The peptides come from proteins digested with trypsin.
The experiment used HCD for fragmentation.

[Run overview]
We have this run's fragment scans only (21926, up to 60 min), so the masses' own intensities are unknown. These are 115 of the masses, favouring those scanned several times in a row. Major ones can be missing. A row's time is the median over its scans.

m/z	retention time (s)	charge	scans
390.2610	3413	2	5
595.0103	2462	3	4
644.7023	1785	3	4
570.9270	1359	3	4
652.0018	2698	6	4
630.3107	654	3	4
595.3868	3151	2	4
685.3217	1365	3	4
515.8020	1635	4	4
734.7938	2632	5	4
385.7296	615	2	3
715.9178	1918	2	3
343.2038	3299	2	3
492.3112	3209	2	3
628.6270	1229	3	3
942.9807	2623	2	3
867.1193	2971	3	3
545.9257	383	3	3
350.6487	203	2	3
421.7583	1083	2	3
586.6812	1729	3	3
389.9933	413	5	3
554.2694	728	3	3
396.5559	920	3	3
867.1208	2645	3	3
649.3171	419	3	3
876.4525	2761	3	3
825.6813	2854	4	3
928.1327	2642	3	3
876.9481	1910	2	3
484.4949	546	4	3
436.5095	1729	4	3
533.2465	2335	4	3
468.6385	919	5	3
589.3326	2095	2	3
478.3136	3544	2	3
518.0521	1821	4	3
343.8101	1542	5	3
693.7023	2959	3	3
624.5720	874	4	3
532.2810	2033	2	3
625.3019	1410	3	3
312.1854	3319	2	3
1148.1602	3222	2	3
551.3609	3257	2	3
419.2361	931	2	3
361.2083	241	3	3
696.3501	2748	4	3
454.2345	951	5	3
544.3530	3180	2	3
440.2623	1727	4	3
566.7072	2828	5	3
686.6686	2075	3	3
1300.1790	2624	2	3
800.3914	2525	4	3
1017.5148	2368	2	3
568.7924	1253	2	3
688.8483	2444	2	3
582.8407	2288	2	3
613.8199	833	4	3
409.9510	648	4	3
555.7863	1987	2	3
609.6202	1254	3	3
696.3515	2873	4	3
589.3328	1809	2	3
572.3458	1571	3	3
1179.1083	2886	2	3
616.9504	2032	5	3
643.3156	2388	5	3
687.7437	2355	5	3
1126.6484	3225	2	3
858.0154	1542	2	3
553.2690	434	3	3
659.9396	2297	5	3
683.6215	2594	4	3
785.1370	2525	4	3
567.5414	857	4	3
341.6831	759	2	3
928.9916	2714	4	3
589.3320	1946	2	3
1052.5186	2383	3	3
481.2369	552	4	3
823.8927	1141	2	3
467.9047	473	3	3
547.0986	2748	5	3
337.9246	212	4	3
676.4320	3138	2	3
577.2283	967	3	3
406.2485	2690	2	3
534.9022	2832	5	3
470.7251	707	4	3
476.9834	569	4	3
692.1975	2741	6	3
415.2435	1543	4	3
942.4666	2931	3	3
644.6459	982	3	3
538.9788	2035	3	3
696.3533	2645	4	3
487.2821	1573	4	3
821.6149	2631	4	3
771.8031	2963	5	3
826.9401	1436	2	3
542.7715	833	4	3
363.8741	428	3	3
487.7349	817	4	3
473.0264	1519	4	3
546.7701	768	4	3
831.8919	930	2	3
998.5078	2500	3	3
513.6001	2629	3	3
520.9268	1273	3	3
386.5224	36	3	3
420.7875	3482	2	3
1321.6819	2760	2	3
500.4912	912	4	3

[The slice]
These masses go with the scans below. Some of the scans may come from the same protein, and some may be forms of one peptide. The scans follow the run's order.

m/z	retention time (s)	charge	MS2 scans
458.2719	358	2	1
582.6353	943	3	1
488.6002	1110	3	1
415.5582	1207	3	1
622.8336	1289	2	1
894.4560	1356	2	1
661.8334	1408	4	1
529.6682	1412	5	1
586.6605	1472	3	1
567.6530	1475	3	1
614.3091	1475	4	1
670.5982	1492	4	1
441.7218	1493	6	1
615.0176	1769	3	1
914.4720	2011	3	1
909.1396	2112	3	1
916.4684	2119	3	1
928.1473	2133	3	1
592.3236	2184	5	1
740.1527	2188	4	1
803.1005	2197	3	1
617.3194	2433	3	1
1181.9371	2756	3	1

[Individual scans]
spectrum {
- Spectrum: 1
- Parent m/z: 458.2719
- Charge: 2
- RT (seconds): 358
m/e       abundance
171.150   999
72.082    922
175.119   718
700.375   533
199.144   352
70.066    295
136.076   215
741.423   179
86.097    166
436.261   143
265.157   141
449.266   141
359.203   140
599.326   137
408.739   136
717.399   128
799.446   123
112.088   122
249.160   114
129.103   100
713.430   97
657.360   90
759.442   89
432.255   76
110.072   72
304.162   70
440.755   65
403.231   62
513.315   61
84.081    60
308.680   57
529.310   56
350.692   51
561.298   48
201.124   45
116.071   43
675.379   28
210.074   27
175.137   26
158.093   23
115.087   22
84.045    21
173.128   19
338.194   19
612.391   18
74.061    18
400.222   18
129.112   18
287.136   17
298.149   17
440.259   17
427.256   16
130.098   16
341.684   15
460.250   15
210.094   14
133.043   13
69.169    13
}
Peptide matches:
1. VVTGRVER, probability 0.99
Fragment assignments: immonium V 72.082 | immonium T 74.061 | immonium E-18 84.045 | immonium R-17 112.088 | immonium R 129.112 | y1-17 158.093 | a2 171.150 | internal VT-28 173.128 | y1 175.119 | b2 199.144 | internal VT 201.124 | y2-17 287.136 | y2 304.162 | y5^2 308.680 | y6-17^2 350.692 | y6^2 359.203 | y7-17^2 400.222 | y3 403.231 | y7^2 408.739 | precursor-18^2 449.266 | b5 513.315 | y5-17 599.326 | y6-17 700.375 | a7 713.430 | y6 717.399 | b7 741.423 | y7-17 799.446

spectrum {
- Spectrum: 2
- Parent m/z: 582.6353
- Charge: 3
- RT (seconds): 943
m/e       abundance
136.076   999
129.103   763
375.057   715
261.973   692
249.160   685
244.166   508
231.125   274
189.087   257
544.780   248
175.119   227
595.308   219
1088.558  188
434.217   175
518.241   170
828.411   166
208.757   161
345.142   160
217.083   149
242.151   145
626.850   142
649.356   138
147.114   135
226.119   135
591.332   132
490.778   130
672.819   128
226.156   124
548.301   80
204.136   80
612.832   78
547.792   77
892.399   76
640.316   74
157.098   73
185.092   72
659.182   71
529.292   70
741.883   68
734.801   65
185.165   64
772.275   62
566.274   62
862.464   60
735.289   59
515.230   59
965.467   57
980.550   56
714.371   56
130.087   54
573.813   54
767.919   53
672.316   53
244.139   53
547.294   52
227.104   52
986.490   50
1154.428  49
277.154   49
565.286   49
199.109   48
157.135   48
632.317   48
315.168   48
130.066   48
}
Peptide matches:
1. SEQLVTPENVTTKDGK, probability 0.99
Fragment assignments: y1-18 129.103 | y1-17 130.087 | y1 147.114 | a2 189.087 | y2 204.136 | b2 217.083 | b3 345.142 | y10^2 544.780 | y5 548.301 | y11^2 595.308 | y6-17 632.317 | y6 649.356 | b13^2 714.371 | y8 862.464 | y10 1088.558

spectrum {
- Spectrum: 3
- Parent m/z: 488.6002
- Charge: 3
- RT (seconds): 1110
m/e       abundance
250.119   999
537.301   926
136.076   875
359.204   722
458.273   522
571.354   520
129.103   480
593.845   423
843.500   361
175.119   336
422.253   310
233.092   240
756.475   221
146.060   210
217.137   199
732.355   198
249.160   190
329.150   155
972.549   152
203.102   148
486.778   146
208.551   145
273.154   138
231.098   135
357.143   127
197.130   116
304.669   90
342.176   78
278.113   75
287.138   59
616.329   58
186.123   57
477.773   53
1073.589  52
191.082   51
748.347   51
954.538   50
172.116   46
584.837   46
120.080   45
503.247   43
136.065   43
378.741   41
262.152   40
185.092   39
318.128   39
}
Peptide matches:
1. NYITESGKIVPSR, probability 0.99
Fragment assignments: immonium Y 136.076 | y1 175.119 | internal PS 185.092 | internal GK 186.123 | internal VP 197.130 | internal TE-28 203.102 | internal TE 231.098 | a2 250.119 | y2 262.152 | internal SGK 273.154 | b2 278.113 | internal TES 318.128 | y3-17 342.176 | y3 359.204 | y7^2 378.741 | y8^2 422.253 | y4 458.273 | y9-18^2 477.773 | y9^2 486.778 | y10^2 537.301 | y5 571.354 | y11-18^2 584.837 | y11^2 593.845 | y7 756.475 | y8 843.500 | y9-18 954.538 | y9 972.549 | y10 1073.589

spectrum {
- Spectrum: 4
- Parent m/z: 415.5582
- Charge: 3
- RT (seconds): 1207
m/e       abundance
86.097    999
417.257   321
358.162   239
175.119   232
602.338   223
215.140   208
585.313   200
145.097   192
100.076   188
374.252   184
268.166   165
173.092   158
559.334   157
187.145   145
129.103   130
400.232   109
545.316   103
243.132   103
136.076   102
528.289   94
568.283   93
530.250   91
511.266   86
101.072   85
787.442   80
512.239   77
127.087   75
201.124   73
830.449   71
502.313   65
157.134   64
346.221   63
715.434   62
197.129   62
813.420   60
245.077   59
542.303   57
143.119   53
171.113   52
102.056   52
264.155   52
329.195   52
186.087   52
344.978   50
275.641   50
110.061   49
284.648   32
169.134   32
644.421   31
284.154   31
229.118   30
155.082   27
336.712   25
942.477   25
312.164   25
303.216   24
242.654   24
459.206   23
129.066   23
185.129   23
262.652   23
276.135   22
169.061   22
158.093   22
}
Peptide matches:
1. ATLEDLGQAK[+43.0058]R, probability 0.90
Fragment assignments: immonium L/I 86.097 | immonium Q 101.072 | immonium E 102.056 | internal LG-28 143.119 | a2 145.097 | b2-18 155.082 | y1-17 158.093 | internal LG 171.113 | b2 173.092 | y1 175.119 | internal GQ 186.087 | internal TL-28 187.145 | internal TL-18 197.129 | internal DL-28 201.124 | internal TL 215.140 | internal DL 229.118 | internal LE 243.132 | internal ED 245.077 | b3-18 268.166 | y2-17 329.195 | y2 346.221 | internal LED 358.162 | y3-17 400.232 | y3 417.257 | internal TLED 459.206 | b5-18 512.239 | y4-17 528.289 | b5 530.250 | y4 545.316 | y5-17 585.313 | y5 602.338 | y7-17 813.420 | y7 830.449

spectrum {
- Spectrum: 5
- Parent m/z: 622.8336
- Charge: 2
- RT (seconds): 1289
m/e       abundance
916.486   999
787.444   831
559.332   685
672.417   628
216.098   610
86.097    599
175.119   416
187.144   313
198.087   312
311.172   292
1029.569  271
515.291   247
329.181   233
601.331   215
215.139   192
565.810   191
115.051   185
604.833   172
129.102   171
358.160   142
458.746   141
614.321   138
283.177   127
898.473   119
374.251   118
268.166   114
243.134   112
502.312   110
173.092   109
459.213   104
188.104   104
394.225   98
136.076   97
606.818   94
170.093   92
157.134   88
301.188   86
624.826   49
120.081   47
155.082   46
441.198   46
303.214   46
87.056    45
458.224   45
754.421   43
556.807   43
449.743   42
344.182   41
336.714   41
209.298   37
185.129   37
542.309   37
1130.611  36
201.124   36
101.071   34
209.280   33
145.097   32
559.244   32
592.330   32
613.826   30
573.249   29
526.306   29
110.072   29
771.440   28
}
Peptide matches:
1. [+43.0058]-ATLEDLGQAKR, probability 0.85
Fragment assignments: immonium L/I 86.097 | a1 87.056 | immonium Q 101.071 | b1 115.051 | y1 175.119 | internal TL-28 187.144 | a2 188.104 | b2-18 198.087 | internal TL 215.139 | b2 216.098 | internal LE 243.134 | a3 301.188 | y2 303.214 | b3-18 311.172 | b3 329.181 | y6^2 336.714 | internal TLE 344.182 | internal LED 358.160 | y3 374.251 | y7^2 394.225 | y8-18^2 449.743 | b4 458.224 | y8^2 458.746 | y4 502.312 | y9^2 515.291 | y5-17 542.309 | y10-18^2 556.807 | y5 559.332 | y10^2 565.810 | b5 573.249 | precursor-18^2 613.826 | precursor-17^2 614.321 | y6 672.417 | y7 787.444 | y8-18 898.473 | y8 916.486 | y9 1029.569 | y10 1130.611

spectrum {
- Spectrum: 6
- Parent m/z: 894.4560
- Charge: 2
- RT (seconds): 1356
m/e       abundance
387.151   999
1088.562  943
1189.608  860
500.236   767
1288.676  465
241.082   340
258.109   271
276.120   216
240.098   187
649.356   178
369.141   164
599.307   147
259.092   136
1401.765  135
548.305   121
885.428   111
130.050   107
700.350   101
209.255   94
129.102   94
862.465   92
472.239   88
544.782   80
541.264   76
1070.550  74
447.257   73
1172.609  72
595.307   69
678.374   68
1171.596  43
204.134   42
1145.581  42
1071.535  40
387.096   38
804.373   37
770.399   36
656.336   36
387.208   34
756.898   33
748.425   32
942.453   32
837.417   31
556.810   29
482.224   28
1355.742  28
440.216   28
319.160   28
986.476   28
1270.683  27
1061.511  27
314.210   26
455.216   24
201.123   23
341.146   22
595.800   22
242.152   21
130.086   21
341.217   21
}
Compared with scan 2, this peptide measures about 42.01 Da heavier. Shared peaks include scan 2's y2, y5, y6, y8, y10, y10^2 and y11^2. Moved by the same mass: scan 2's b2 to 259.092, b3 to 387.151.
Peptide matches:
1. [+42.0106]-SEQLVTPENVTTKDGK, probability 0.99
Fragment assignments: y1-18 129.102 | b1 130.050 | y1-17 130.086 | internal VT 201.123 | y2 204.134 | internal EQ-18 240.098 | b2-18 241.082 | internal QL 242.152 | internal EQ 258.109 | b2 259.092 | internal LVT 314.210 | y3 319.160 | internal PEN 341.146 | internal QLV 341.217 | b3-18 369.141 | b3 387.151 | internal PENV 440.216 | y4 447.257 | a4 472.239 | b4-18 482.224 | b4 500.236 | internal PENVT 541.264 | y10^2 544.782 | y5 548.305 | y11^2 595.307 | b5 599.307 | y6 649.356 | b6 700.350 | y7 748.425 | y14-17^2 756.898 | y8 862.465 | y10-18 1070.550 | y10-17 1071.535 | y10 1088.562 | y11-18 1171.596 | y11 1189.608 | y12 1288.676 | y13 1401.765

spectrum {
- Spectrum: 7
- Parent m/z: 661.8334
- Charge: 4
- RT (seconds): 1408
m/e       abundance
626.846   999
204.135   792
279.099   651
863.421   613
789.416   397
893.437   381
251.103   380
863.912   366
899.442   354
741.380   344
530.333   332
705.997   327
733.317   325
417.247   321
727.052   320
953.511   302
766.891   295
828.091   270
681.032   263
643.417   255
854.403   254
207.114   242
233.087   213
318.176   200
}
Peptide matches:
1. YDSTHGRFDGTVEVKDGHLIVNGK, probability 0.90
Fragment assignments: y2 204.135 | a2 251.103 | b2 279.099 | y3 318.176 | y4 417.247 | y5 530.333 | y6 643.417 | y19^3 681.032 | b13^2 733.317 | y22^3 789.416

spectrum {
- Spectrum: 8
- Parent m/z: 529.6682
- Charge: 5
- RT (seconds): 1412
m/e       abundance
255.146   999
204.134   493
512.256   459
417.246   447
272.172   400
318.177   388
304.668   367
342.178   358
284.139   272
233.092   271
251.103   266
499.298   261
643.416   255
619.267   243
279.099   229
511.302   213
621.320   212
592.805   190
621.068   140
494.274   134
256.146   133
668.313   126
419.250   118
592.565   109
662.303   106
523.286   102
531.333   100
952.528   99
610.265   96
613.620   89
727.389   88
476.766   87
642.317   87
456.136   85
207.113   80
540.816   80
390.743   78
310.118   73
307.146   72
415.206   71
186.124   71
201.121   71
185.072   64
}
Same neutral mass as scan 7, at another charge and at about the same time. Recurring here: that scan's b2, y2, y3, y4 and y6.
Peptide matches:
1. YDSTHGRFDGTVEVKDGHLIVNGK, probability 0.90
Fragment assignments: y2-18 186.124 | y2 204.134 | a2 251.103 | b2 279.099 | internal DGH 310.118 | y3 318.177 | y7^2 390.743 | y4 417.246 | y8^2 419.250 | y9^2 476.766 | y10^2 540.816 | b11-18^2 610.265 | b11^2 619.267 | y6 643.416 | y9 952.528

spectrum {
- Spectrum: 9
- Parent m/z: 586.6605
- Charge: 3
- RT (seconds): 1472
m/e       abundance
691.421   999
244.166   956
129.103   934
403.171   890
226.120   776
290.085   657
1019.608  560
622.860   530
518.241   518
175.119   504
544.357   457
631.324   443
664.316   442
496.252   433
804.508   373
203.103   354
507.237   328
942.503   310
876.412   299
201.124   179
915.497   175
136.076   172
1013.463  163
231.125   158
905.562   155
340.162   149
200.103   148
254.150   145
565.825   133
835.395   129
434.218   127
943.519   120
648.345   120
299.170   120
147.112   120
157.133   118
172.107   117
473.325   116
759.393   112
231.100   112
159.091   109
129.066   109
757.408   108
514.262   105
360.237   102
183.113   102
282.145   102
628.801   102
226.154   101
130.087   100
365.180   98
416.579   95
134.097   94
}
Peptide matches:
1. QAVTNPQNTLFAIK[+57.0215]R, probability 0.90
Fragment assignments: a2 172.107 | y1 175.119 | b2 200.103 | b3-17 282.145 | b3 299.170 | internal NPQ 340.162 | y2 360.237 | y3 473.325 | b5-18 496.252 | b5 514.262 | y4 544.357 | y9-17^2 565.825 | y10^2 622.860 | y5 691.421 | y6 804.508 | b8-18 835.395 | y7 905.562 | y8 1019.608

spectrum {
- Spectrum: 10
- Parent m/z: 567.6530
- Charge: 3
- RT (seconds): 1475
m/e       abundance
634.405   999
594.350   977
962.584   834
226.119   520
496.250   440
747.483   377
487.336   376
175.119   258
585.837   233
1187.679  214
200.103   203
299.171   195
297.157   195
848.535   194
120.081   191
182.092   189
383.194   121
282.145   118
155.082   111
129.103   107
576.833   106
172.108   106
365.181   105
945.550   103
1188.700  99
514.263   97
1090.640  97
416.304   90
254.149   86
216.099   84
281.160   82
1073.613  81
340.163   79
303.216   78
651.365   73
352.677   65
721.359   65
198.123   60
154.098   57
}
Relative to scan 9, this peptide measures about 57.02 Da lighter. The peaks in common include scan 9's b2, b3, b5 and y1. Shifted by that mass: scan 9's y2 to 303.216, y3 to 416.304, y4 to 487.336, y5 to 634.405, y6 to 747.483.
Peptide matches:
1. QAVTNPQNTLFAIKR, probability 0.99
Fragment assignments: immonium F 120.081 | a2 172.108 | y1 175.119 | b2-18 182.092 | internal PQ-28 198.123 | b2 200.103 | internal TN 216.099 | internal PQ 226.119 | b3-18 281.160 | b3-17 282.145 | b3 299.171 | y2 303.216 | internal NPQ 340.163 | b4-17 383.194 | y3 416.304 | y4 487.336 | b5-18 496.250 | b5 514.263 | y10-17^2 585.837 | y10^2 594.350 | y5 634.405 | y11^2 651.365 | b7-18 721.359 | y6 747.483 | y7 848.535 | y8-17 945.550 | y8 962.584 | y9-17 1073.613 | y9 1090.640 | y10 1187.679

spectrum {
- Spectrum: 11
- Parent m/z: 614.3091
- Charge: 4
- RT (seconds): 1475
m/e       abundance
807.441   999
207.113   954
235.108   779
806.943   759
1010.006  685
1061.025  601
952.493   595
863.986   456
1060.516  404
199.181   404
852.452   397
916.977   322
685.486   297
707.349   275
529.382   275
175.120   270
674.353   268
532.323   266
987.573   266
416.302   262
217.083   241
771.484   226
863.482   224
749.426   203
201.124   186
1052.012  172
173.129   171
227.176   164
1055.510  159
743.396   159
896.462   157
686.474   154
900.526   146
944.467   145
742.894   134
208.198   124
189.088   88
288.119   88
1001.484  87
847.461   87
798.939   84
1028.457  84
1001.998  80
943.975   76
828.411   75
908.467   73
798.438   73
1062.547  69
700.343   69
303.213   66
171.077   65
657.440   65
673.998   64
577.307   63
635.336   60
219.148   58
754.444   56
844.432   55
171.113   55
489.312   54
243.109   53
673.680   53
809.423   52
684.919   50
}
Peptide matches:
1. YAVTDAESAREC[+57.0215]ISENQILKR via the M+1 peak, probability 0.99
Fragment assignments: internal AV 171.113 | internal VT-28 173.129 | y1 175.120 | internal TD-28 189.088 | internal IL-28 199.181 | internal VT 201.124 | a2 207.113 | internal TD 217.083 | internal IL 227.176 | b2 235.108 | internal NQ 243.109 | internal TDA 288.119 | y2 303.213 | y3 416.302 | y4 529.382 | y16^3 635.336 | y5 657.440 | y17^3 673.680 | y18^3 707.349 | y6-17 754.444 | y6 771.484 | y14^2 852.452 | y7 900.526 | y15-17^2 908.467 | y15^2 916.977 | y16-17^2 943.975 | y16^2 952.493 | y8 987.573 | y17-17^2 1001.484 | y17^2 1010.006 | y18-17^2 1052.012 | y18^2 1060.516 | y18^2 isotope 1061.025

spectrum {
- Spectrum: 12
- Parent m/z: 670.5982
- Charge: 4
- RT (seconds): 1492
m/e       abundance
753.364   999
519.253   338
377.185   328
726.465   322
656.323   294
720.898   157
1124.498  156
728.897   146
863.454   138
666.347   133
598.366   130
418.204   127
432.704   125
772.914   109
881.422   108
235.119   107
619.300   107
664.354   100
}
Peptide matches:
1. TRILNKPMNMQLLGDAQPHTGGER via the M+2 peak, probability 0.90
Fragment assignments: internal PH 235.119 | y7^2 377.185 | y4 418.204 | y8-17^2 432.704 | y5 519.253 | b5 598.366 | y12^2 619.300 | b11^2 664.354 | b12^2 720.898 | b6 726.465 | y7 753.364 | b15^2 863.454 | y8 881.422 | y11 1124.498

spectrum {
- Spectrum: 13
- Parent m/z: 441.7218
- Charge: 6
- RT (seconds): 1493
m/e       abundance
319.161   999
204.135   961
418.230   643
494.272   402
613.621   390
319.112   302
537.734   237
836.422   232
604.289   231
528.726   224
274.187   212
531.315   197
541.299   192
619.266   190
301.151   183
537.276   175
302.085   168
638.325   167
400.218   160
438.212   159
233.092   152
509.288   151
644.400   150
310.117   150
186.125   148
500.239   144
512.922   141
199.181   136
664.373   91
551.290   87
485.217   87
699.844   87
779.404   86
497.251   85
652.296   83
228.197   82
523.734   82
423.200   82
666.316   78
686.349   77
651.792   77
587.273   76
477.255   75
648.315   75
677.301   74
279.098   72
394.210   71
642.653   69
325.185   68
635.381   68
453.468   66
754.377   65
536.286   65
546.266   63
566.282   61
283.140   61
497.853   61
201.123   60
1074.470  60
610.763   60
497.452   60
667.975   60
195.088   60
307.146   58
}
Against scan 8, the neutral mass is about 0.98 Da heavier. Recurring here: scan 8's b2, b11^2 and y2. Shifted by that mass, divided by the ion's charge: that scan's y3 to 319.161, y4 to 418.230, y6 to 644.400, y9^2 to 477.255, y10^2 to 541.299.
Peptide matches:
1. YDSTHGRFDGTVEVKDGHLIVN[+0.9840]GK, probability 0.90
Fragment assignments: y2-18 186.125 | y2 204.135 | b2 279.098 | y3-18 301.151 | internal DGH 310.117 | y3 319.161 | y4-18 400.218 | y4 418.230 | internal DGHL 423.200 | internal KDGH 438.212 | y9^2 477.255 | y5 531.315 | y10^2 541.299 | b11^2 619.266 | y6 644.400 | b18^3 667.975

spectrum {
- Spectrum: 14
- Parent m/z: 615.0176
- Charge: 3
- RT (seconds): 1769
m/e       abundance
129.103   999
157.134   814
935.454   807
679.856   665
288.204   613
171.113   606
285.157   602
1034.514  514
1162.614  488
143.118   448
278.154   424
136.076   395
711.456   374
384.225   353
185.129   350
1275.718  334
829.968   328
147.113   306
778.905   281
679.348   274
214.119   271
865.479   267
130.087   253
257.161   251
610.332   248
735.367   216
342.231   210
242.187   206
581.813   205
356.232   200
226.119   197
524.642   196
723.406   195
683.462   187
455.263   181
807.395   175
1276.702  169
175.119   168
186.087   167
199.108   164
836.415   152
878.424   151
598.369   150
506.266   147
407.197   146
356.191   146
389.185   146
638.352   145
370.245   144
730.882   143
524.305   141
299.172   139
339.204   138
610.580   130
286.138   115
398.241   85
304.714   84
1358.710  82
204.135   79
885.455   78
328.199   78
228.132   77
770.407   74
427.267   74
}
Peptide matches:
1. LAGGVAVIKVGAATEVEMK, probability 0.99
Fragment assignments: y1-18 129.103 | y1-17 130.087 | y1 147.113 | a2 157.134 | b2 185.129 | internal AGG 186.087 | internal GGV 214.119 | y2 278.154 | internal AGGV 285.157 | b4 299.172 | internal KVGA 356.232 | a5 370.245 | y3-18 389.185 | b5 398.241 | y3 407.197 | y4 506.266 | y11^2 581.813 | y12^2 638.352 | y14^2 723.406 | y7 807.395 | y17^2 829.968 | y18^2 865.479 | y8 878.424 | y9 935.454 | y10 1034.514 | y11 1162.614

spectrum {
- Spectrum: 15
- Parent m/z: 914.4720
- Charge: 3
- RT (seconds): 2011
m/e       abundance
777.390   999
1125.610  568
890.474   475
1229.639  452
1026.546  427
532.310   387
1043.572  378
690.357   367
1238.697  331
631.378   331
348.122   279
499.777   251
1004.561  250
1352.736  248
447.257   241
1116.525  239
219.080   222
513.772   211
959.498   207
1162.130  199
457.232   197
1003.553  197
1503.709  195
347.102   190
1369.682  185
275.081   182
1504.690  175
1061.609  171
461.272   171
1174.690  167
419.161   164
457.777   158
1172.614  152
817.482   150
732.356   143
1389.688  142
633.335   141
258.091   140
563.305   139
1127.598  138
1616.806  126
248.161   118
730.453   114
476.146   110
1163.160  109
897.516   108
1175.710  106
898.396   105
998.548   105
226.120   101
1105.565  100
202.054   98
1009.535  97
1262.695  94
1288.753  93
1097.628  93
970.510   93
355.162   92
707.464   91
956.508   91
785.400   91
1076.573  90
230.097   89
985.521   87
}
Peptide matches:
1. AM[+15.9949]EAPLRQIVLNC[+57.0215]GEEPSVVANTVK, probability 0.99
Fragment assignments: b2 219.080 | internal NC[+57.0215] 275.081 | internal C[+57.0215]GE 347.102 | b3 348.122 | b4-64 355.162 | b4 419.161 | b8^2 457.232 | y9^2 457.777 | y4 461.272 | internal C[+57.0215]GEE 476.146 | b9^2 513.772 | y5 532.310 | b10^2 563.305 | y6 631.378 | y7 730.453 | b7 785.400 | y8 817.482 | y9-17 897.516 | y18-17^2 970.510 | a9 998.548 | b9 1026.546 | y10 1043.572 | b10-64 1061.609 | b20^2 1105.565 | b10 1125.610 | y21^2 1162.130 | y11 1172.614 | b11-64 1174.690 | y12 1229.639 | b11 1238.697 | b12 1352.736 | y13 1389.688 | y14 1503.709 | y15 1616.806

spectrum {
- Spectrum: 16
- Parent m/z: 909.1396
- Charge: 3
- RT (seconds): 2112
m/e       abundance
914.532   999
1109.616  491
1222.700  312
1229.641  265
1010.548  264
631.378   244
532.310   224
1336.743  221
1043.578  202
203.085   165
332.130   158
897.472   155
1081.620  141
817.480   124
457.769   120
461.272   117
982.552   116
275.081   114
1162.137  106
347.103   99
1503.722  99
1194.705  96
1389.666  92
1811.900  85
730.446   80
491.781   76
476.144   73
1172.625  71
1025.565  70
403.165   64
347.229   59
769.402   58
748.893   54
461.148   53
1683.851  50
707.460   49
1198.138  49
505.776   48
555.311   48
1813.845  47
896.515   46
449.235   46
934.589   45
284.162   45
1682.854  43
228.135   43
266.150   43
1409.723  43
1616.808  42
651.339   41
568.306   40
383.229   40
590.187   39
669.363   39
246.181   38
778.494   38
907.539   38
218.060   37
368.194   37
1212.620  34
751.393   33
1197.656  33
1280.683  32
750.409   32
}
Compared with scan 15, this peptide measures about 16.00 Da lighter. Recurring here: that scan's y9^2, y10, y11, y12, y13, y14, y15 and y21^2. Shifted by that mass, divided by the ion's charge: that scan's b2 to 203.085, b3 to 332.130, b4 to 403.165, b7 to 769.402, b8^2 to 449.235.
Peptide matches:
1. AMEAPLRQIVLNC[+57.0215]GEEPSVVANTVK, probability 0.99
Fragment assignments: b2 203.085 | internal C[+57.0215]G 218.060 | internal LN 228.135 | y2 246.181 | internal PSV-18 266.150 | internal NC[+57.0215] 275.081 | internal PSV 284.162 | b3 332.130 | internal C[+57.0215]GE 347.103 | y3 347.229 | internal PSVV 383.229 | b4 403.165 | b8^2 449.235 | y9^2 457.769 | internal NC[+57.0215]GE 461.148 | y4 461.272 | internal C[+57.0215]GEE 476.144 | b9^2 505.776 | y5 532.310 | b10^2 555.311 | internal PSVVAN 568.306 | y6 631.378 | internal PLRQIV 707.460 | y7 730.446 | b13^2 748.893 | b7-18 751.393 | b7 769.402 | y8 817.480 | y9-18 896.515 | b8 897.472 | y9 914.532 | a9 982.552 | b9 1010.548 | y10-18 1025.565 | y10 1043.578 | a10 1081.620 | b10 1109.616 | y21^2 1162.137 | y11 1172.625 | a11 1194.705 | y22^2 1197.656 | y12-17 1212.620 | b11 1222.700 | y12 1229.641 | b12 1336.743 | y13 1389.666 | y14 1503.722 | y15 1616.808 | b15 1682.854 | b15 isotope 1683.851 | b16 1811.900

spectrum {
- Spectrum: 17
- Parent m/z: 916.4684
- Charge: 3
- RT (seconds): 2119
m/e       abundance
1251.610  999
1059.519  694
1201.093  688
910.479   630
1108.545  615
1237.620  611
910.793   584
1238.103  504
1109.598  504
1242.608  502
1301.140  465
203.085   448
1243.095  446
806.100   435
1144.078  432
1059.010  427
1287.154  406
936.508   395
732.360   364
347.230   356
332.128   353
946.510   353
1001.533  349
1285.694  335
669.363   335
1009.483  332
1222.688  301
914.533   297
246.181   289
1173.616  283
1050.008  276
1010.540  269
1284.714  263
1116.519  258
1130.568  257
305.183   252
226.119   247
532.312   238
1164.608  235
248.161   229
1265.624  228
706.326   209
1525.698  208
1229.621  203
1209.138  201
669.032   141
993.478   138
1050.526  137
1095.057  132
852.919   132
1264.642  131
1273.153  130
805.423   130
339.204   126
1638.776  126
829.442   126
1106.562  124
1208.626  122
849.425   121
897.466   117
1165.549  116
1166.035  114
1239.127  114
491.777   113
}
Relative to scan 16, this peptide measures about 21.99 Da heavier. Shared peaks include scan 16's b8, b9, b10, b11, y2, y3, y5 and y9. Shifted by that mass, divided by the ion's charge: scan 16's y12 to 1251.610, y14 to 1525.698, y15 to 1638.776, y22^2 to 1208.626.
Peptide matches:
1. AMEAPLRQIVLNC[+57.0215]GEEPSVVANTVK with a sodium ion in place of a proton (+21.982 Da); the site is not settled, probability 0.90
Fragment assignments: b2 203.085 | y2 246.181 | b3 332.128 | y3 347.230 | y5 532.312 | y13^2 706.326 | b15^2 852.919 | b8 897.466 | precursor-18^3 910.479 | precursor-17^3 910.793 | y9 914.533 | b18^2 1009.483 | b9 1010.540 | b19-18^2 1050.008 | b19^2 1059.010 | y19-17^2 1059.519 | b20^2 1108.545 | b10 1109.598 | b21^2 1144.078 | y21-17^2 1164.608 | b22^2 1201.093 | y22^2 1208.626 | y22^2 isotope 1209.138 | b11 1222.688 | b23-18^2 1242.608 | b23-17^2 1243.095 | y12 1251.610 | y23-17^2 1264.642 | y23^2 1273.153 | b24^2 1301.140 | y14 1525.698 | y15 1638.776

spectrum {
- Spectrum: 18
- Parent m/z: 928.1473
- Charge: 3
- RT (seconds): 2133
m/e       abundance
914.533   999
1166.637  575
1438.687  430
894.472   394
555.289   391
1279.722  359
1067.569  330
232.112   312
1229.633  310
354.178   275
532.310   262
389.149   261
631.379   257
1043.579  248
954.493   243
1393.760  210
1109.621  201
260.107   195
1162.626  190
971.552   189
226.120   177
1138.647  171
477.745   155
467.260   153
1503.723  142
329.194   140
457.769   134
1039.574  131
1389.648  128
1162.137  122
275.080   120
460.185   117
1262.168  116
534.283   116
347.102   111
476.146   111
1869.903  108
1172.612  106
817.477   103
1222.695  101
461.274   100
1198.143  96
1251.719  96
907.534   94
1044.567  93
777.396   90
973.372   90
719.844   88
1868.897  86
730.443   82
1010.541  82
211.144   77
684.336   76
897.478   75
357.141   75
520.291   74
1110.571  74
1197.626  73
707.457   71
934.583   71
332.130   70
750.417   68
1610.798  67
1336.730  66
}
Peptide matches:
1. [+57.0215]-AMEAPLRQIVLNC[+57.0215]GEEPSVVANTVK, probability 0.50
2. AM[+57.0215]EAPLRQIVLNC[+57.0215]GEEPSVVANTVK, probability 0.20
Fragment assignments (best match): internal PL 211.144 | a2 232.112 | b2 260.107 | internal NC[+57.0215] 275.080 | internal MEA 332.130 | internal C[+57.0215]GE 347.102 | b3 389.149 | y9^2 457.769 | b4 460.185 | y4 461.274 | internal C[+57.0215]GEE 476.146 | b8^2 477.745 | y5 532.310 | b9^2 534.283 | y6 631.379 | internal PLRQIV 707.457 | y7 730.443 | b13^2 777.396 | y8 817.477 | y9 914.533 | b8 954.493 | a9 1039.574 | y10 1043.579 | b9 1067.569 | a10 1138.647 | y21^2 1162.137 | b10 1166.637 | y11 1172.612 | y12 1229.633 | a11 1251.719 | y23^2 1262.168 | b11 1279.722 | y13 1389.648 | b12 1393.760 | y14 1503.723 | b14 1610.798 | b16 1868.897 | b16 isotope 1869.903

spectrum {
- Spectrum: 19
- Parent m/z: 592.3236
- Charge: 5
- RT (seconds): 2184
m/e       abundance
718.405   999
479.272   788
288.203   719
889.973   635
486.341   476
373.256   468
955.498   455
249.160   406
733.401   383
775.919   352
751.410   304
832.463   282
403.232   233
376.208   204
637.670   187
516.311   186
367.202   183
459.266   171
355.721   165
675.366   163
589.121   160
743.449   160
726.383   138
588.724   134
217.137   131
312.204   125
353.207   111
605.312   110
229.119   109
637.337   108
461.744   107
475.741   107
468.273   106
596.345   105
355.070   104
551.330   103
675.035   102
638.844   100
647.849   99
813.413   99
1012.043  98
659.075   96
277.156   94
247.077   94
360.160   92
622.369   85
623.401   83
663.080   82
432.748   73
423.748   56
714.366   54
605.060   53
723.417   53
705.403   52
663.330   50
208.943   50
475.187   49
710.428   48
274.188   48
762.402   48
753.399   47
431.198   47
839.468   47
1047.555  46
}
Peptide matches:
1. EALKTAHIALMDIDPTRLEESHIVVR, probability 0.99
Fragment assignments: internal DI 229.119 | internal MD 247.077 | y2 274.188 | y5^2 312.204 | y6^2 355.721 | internal LMD 360.160 | b7-18^2 367.202 | y3 373.256 | b7^2 376.208 | b8-18^2 423.748 | internal ALMD 431.198 | b8^2 432.748 | b9-18^2 459.266 | b9^2 468.273 | internal MDID 475.187 | y12^3 479.272 | y4 486.341 | precursor-18^5 588.724 | b6-18 596.345 | y5 623.401 | y16^3 637.337 | y16^3 isotope 637.670 | b12-18^2 638.844 | b12^2 647.849 | y17^3 675.035 | y17^3 isotope 675.366 | y6 710.428 | y12^2 718.405 | a7 723.417 | internal PTRLEE 726.383 | b7-18 733.401 | b7 751.410 | b14-17^2 753.399 | y13^2 775.919 | y14^2 832.463 | y7 839.468 | y15^2 889.973 | y16^2 955.498 | y17^2 1012.043 | y18^2 1047.555

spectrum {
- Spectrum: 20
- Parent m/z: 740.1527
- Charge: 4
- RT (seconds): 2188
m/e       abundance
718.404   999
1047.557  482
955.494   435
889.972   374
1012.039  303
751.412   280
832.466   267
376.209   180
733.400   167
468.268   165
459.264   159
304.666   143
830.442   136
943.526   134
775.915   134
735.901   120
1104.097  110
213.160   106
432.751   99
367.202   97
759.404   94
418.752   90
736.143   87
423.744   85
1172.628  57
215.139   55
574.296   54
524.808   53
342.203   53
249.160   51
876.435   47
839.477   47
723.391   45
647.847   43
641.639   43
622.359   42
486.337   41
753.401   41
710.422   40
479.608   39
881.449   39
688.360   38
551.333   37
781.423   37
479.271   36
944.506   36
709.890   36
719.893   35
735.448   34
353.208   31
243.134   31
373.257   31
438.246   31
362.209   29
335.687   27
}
The same neutral mass as scan 19, in a different charge state and at about the same time. Shared peaks include scan 19's y12^2, y12^3, y13^2, y14^2, y15^2, y16^2, y17^2 and y18^2.
Peptide matches:
1. EALKTAHIALMDIDPTRLEESHIVVR, probability 0.99
Fragment assignments: internal IV 213.160 | internal LE-28 215.139 | internal LE 243.134 | b7-18^2 367.202 | y3 373.257 | b7^2 376.209 | b8-18^2 423.744 | b8^2 432.751 | internal KTAH 438.246 | b9-18^2 459.264 | b9^2 468.268 | y12^3 479.271 | y12^3 isotope 479.608 | y4 486.337 | b10^2 524.808 | b16^3 574.296 | b12^2 647.847 | y12-17^2 709.890 | y6 710.422 | y12^2 718.404 | b7-18 733.400 | precursor-17^4 735.901 | b7 751.412 | b14-17^2 753.401 | y13^2 775.915 | y14^2 832.466 | y7 839.477 | y15-17^2 881.449 | y15^2 889.972 | y25^3 943.526 | y16^2 955.494 | y17^2 1012.039 | y18^2 1047.557 | y19^2 1104.097 | y20^2 1172.628

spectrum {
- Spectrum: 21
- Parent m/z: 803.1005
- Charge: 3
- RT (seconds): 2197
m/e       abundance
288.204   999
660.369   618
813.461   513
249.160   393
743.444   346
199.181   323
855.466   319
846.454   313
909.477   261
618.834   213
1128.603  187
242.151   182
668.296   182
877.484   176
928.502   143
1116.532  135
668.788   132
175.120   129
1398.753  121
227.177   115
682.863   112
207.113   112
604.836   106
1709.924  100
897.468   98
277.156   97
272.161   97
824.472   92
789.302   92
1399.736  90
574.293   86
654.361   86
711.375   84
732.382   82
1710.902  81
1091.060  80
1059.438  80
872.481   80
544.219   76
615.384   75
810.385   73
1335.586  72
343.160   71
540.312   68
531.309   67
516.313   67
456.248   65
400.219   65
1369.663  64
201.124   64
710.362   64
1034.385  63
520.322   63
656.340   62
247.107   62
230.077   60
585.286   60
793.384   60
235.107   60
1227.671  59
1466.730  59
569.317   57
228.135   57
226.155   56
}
Peptide matches:
1. ILGGDLEPTLGNVSLDPNERIGK, probability 0.90
Fragment assignments: a2 199.181 | b2 227.177 | internal LGG 228.135 | internal GGD 230.077 | internal TLG 272.161 | internal LGGD 343.160 | b5 456.248 | y7 813.461 | y16-18^2 846.454 | y16^2 855.466 | y8 928.502 | y21^2 1091.060 | y10 1128.603 | y11 1227.671 | y13 1398.753 | y16 1709.924

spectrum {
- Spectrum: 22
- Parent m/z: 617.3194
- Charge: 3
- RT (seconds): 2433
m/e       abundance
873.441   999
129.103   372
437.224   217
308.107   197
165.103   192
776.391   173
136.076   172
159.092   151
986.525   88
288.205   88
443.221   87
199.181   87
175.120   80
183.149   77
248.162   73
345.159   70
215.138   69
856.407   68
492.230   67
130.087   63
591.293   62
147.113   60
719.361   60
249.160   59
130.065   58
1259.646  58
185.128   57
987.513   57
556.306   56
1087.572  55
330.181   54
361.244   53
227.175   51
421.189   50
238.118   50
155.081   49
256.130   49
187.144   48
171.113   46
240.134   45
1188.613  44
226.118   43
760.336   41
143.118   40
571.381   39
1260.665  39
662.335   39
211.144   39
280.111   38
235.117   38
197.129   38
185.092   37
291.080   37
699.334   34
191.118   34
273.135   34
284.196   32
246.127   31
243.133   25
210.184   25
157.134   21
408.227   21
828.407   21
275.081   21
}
Peptide matches:
1. FC[+57.0215]LAVATTLPGYLHMR, probability 0.99
Fragment assignments: immonium Y 136.076 | internal AV-28 143.118 | internal PG 155.081 | internal LA-28 157.134 | internal AV 171.113 | y1 175.120 | internal LP-28 183.149 | internal LA 185.128 | internal TL-28 187.144 | internal TL-18 197.129 | internal LP 211.144 | internal TL 215.138 | a2 280.111 | internal LAV 284.196 | b2 308.107 | internal C[+57.0215]LA 345.159 | b3 421.189 | y7^2 437.224 | y3 443.221 | b4 492.230 | y4 556.306 | b5 591.293 | b6 662.335 | internal PGYLHM 699.334 | y5 719.361 | y6 776.391 | y7-17 856.407 | y7 873.441 | y8 986.525 | y9 1087.572 | y10 1188.613 | y11 1259.646

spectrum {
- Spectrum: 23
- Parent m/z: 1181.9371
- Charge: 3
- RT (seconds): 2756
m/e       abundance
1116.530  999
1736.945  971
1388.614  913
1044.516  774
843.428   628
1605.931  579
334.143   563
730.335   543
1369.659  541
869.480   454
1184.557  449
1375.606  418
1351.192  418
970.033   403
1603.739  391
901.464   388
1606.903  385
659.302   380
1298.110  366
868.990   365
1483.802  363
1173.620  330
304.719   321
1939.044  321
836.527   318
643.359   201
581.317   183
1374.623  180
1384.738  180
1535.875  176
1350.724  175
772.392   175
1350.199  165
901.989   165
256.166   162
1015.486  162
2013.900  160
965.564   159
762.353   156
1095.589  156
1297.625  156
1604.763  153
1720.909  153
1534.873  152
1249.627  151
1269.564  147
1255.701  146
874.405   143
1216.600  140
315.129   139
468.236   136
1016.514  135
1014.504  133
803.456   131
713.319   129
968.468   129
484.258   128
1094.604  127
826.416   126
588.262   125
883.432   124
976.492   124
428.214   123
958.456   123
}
Peptide matches:
1. IAAGDTSNLGDTSTLADPGVVEKLLEEKQAIAMPS via the M+2 peak, probability 0.60
Fragment assignments: b3 256.166 | internal AAGD 315.129 | y3 334.143 | b5 428.214 | b8-17 713.319 | b8 730.335 | b9 843.428 | b10-17 883.432 | y18^2 970.033 | b11 1015.486 | b12 1116.530 | y26^2 1350.199 | b17 1603.739 | y18 1939.044

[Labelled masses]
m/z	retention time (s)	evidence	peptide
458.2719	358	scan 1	VVTGRVER
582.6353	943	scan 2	SEQLVTPENVTTKDGK
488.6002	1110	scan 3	NYITESGKIVPSR
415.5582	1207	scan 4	ATLEDLGQAK[+43.0058]R
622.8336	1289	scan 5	[+43.0058]-ATLEDLGQAKR
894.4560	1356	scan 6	[+42.0106]-SEQLVTPENVTTKDGK
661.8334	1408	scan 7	YDSTHGRFDGTVEVKDGHLIVNGK
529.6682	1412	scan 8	YDSTHGRFDGTVEVKDGHLIVNGK
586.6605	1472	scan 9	QAVTNPQNTLFAIK[+57.0215]R
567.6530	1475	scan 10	QAVTNPQNTLFAIKR
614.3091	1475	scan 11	YAVTDAESAREC[+57.0215]ISENQILKR via the M+1 peak
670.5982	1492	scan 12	TRILNKPMNMQLLGDAQPHTGGER via the M+2 peak
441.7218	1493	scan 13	YDSTHGRFDGTVEVKDGHLIVN[+0.9840]GK
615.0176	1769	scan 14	LAGGVAVIKVGAATEVEMK
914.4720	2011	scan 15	AM[+15.9949]EAPLRQIVLNC[+57.0215]GEEPSVVANTVK
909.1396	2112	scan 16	AMEAPLRQIVLNC[+57.0215]GEEPSVVANTVK
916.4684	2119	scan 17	AMEAPLRQIVLNC[+57.0215]GEEPSVVANTVK and a sodium ion in place of a proton (+21.982 Da), position not fixed by the fragments
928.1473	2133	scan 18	[+57.0215]-AMEAPLRQIVLNC[+57.0215]GEEPSVVANTVK (only a guess)
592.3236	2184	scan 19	EALKTAHIALMDIDPTRLEESHIVVR
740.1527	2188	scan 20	EALKTAHIALMDIDPTRLEESHIVVR
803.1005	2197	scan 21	ILGGDLEPTLGNVSLDPNERIGK
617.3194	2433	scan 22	FC[+57.0215]LAVATTLPGYLHMR
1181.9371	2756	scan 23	IAAGDTSNLGDTSTLADPGVVEKLLEEKQAIAMPS via the M+2 peak (uncertain)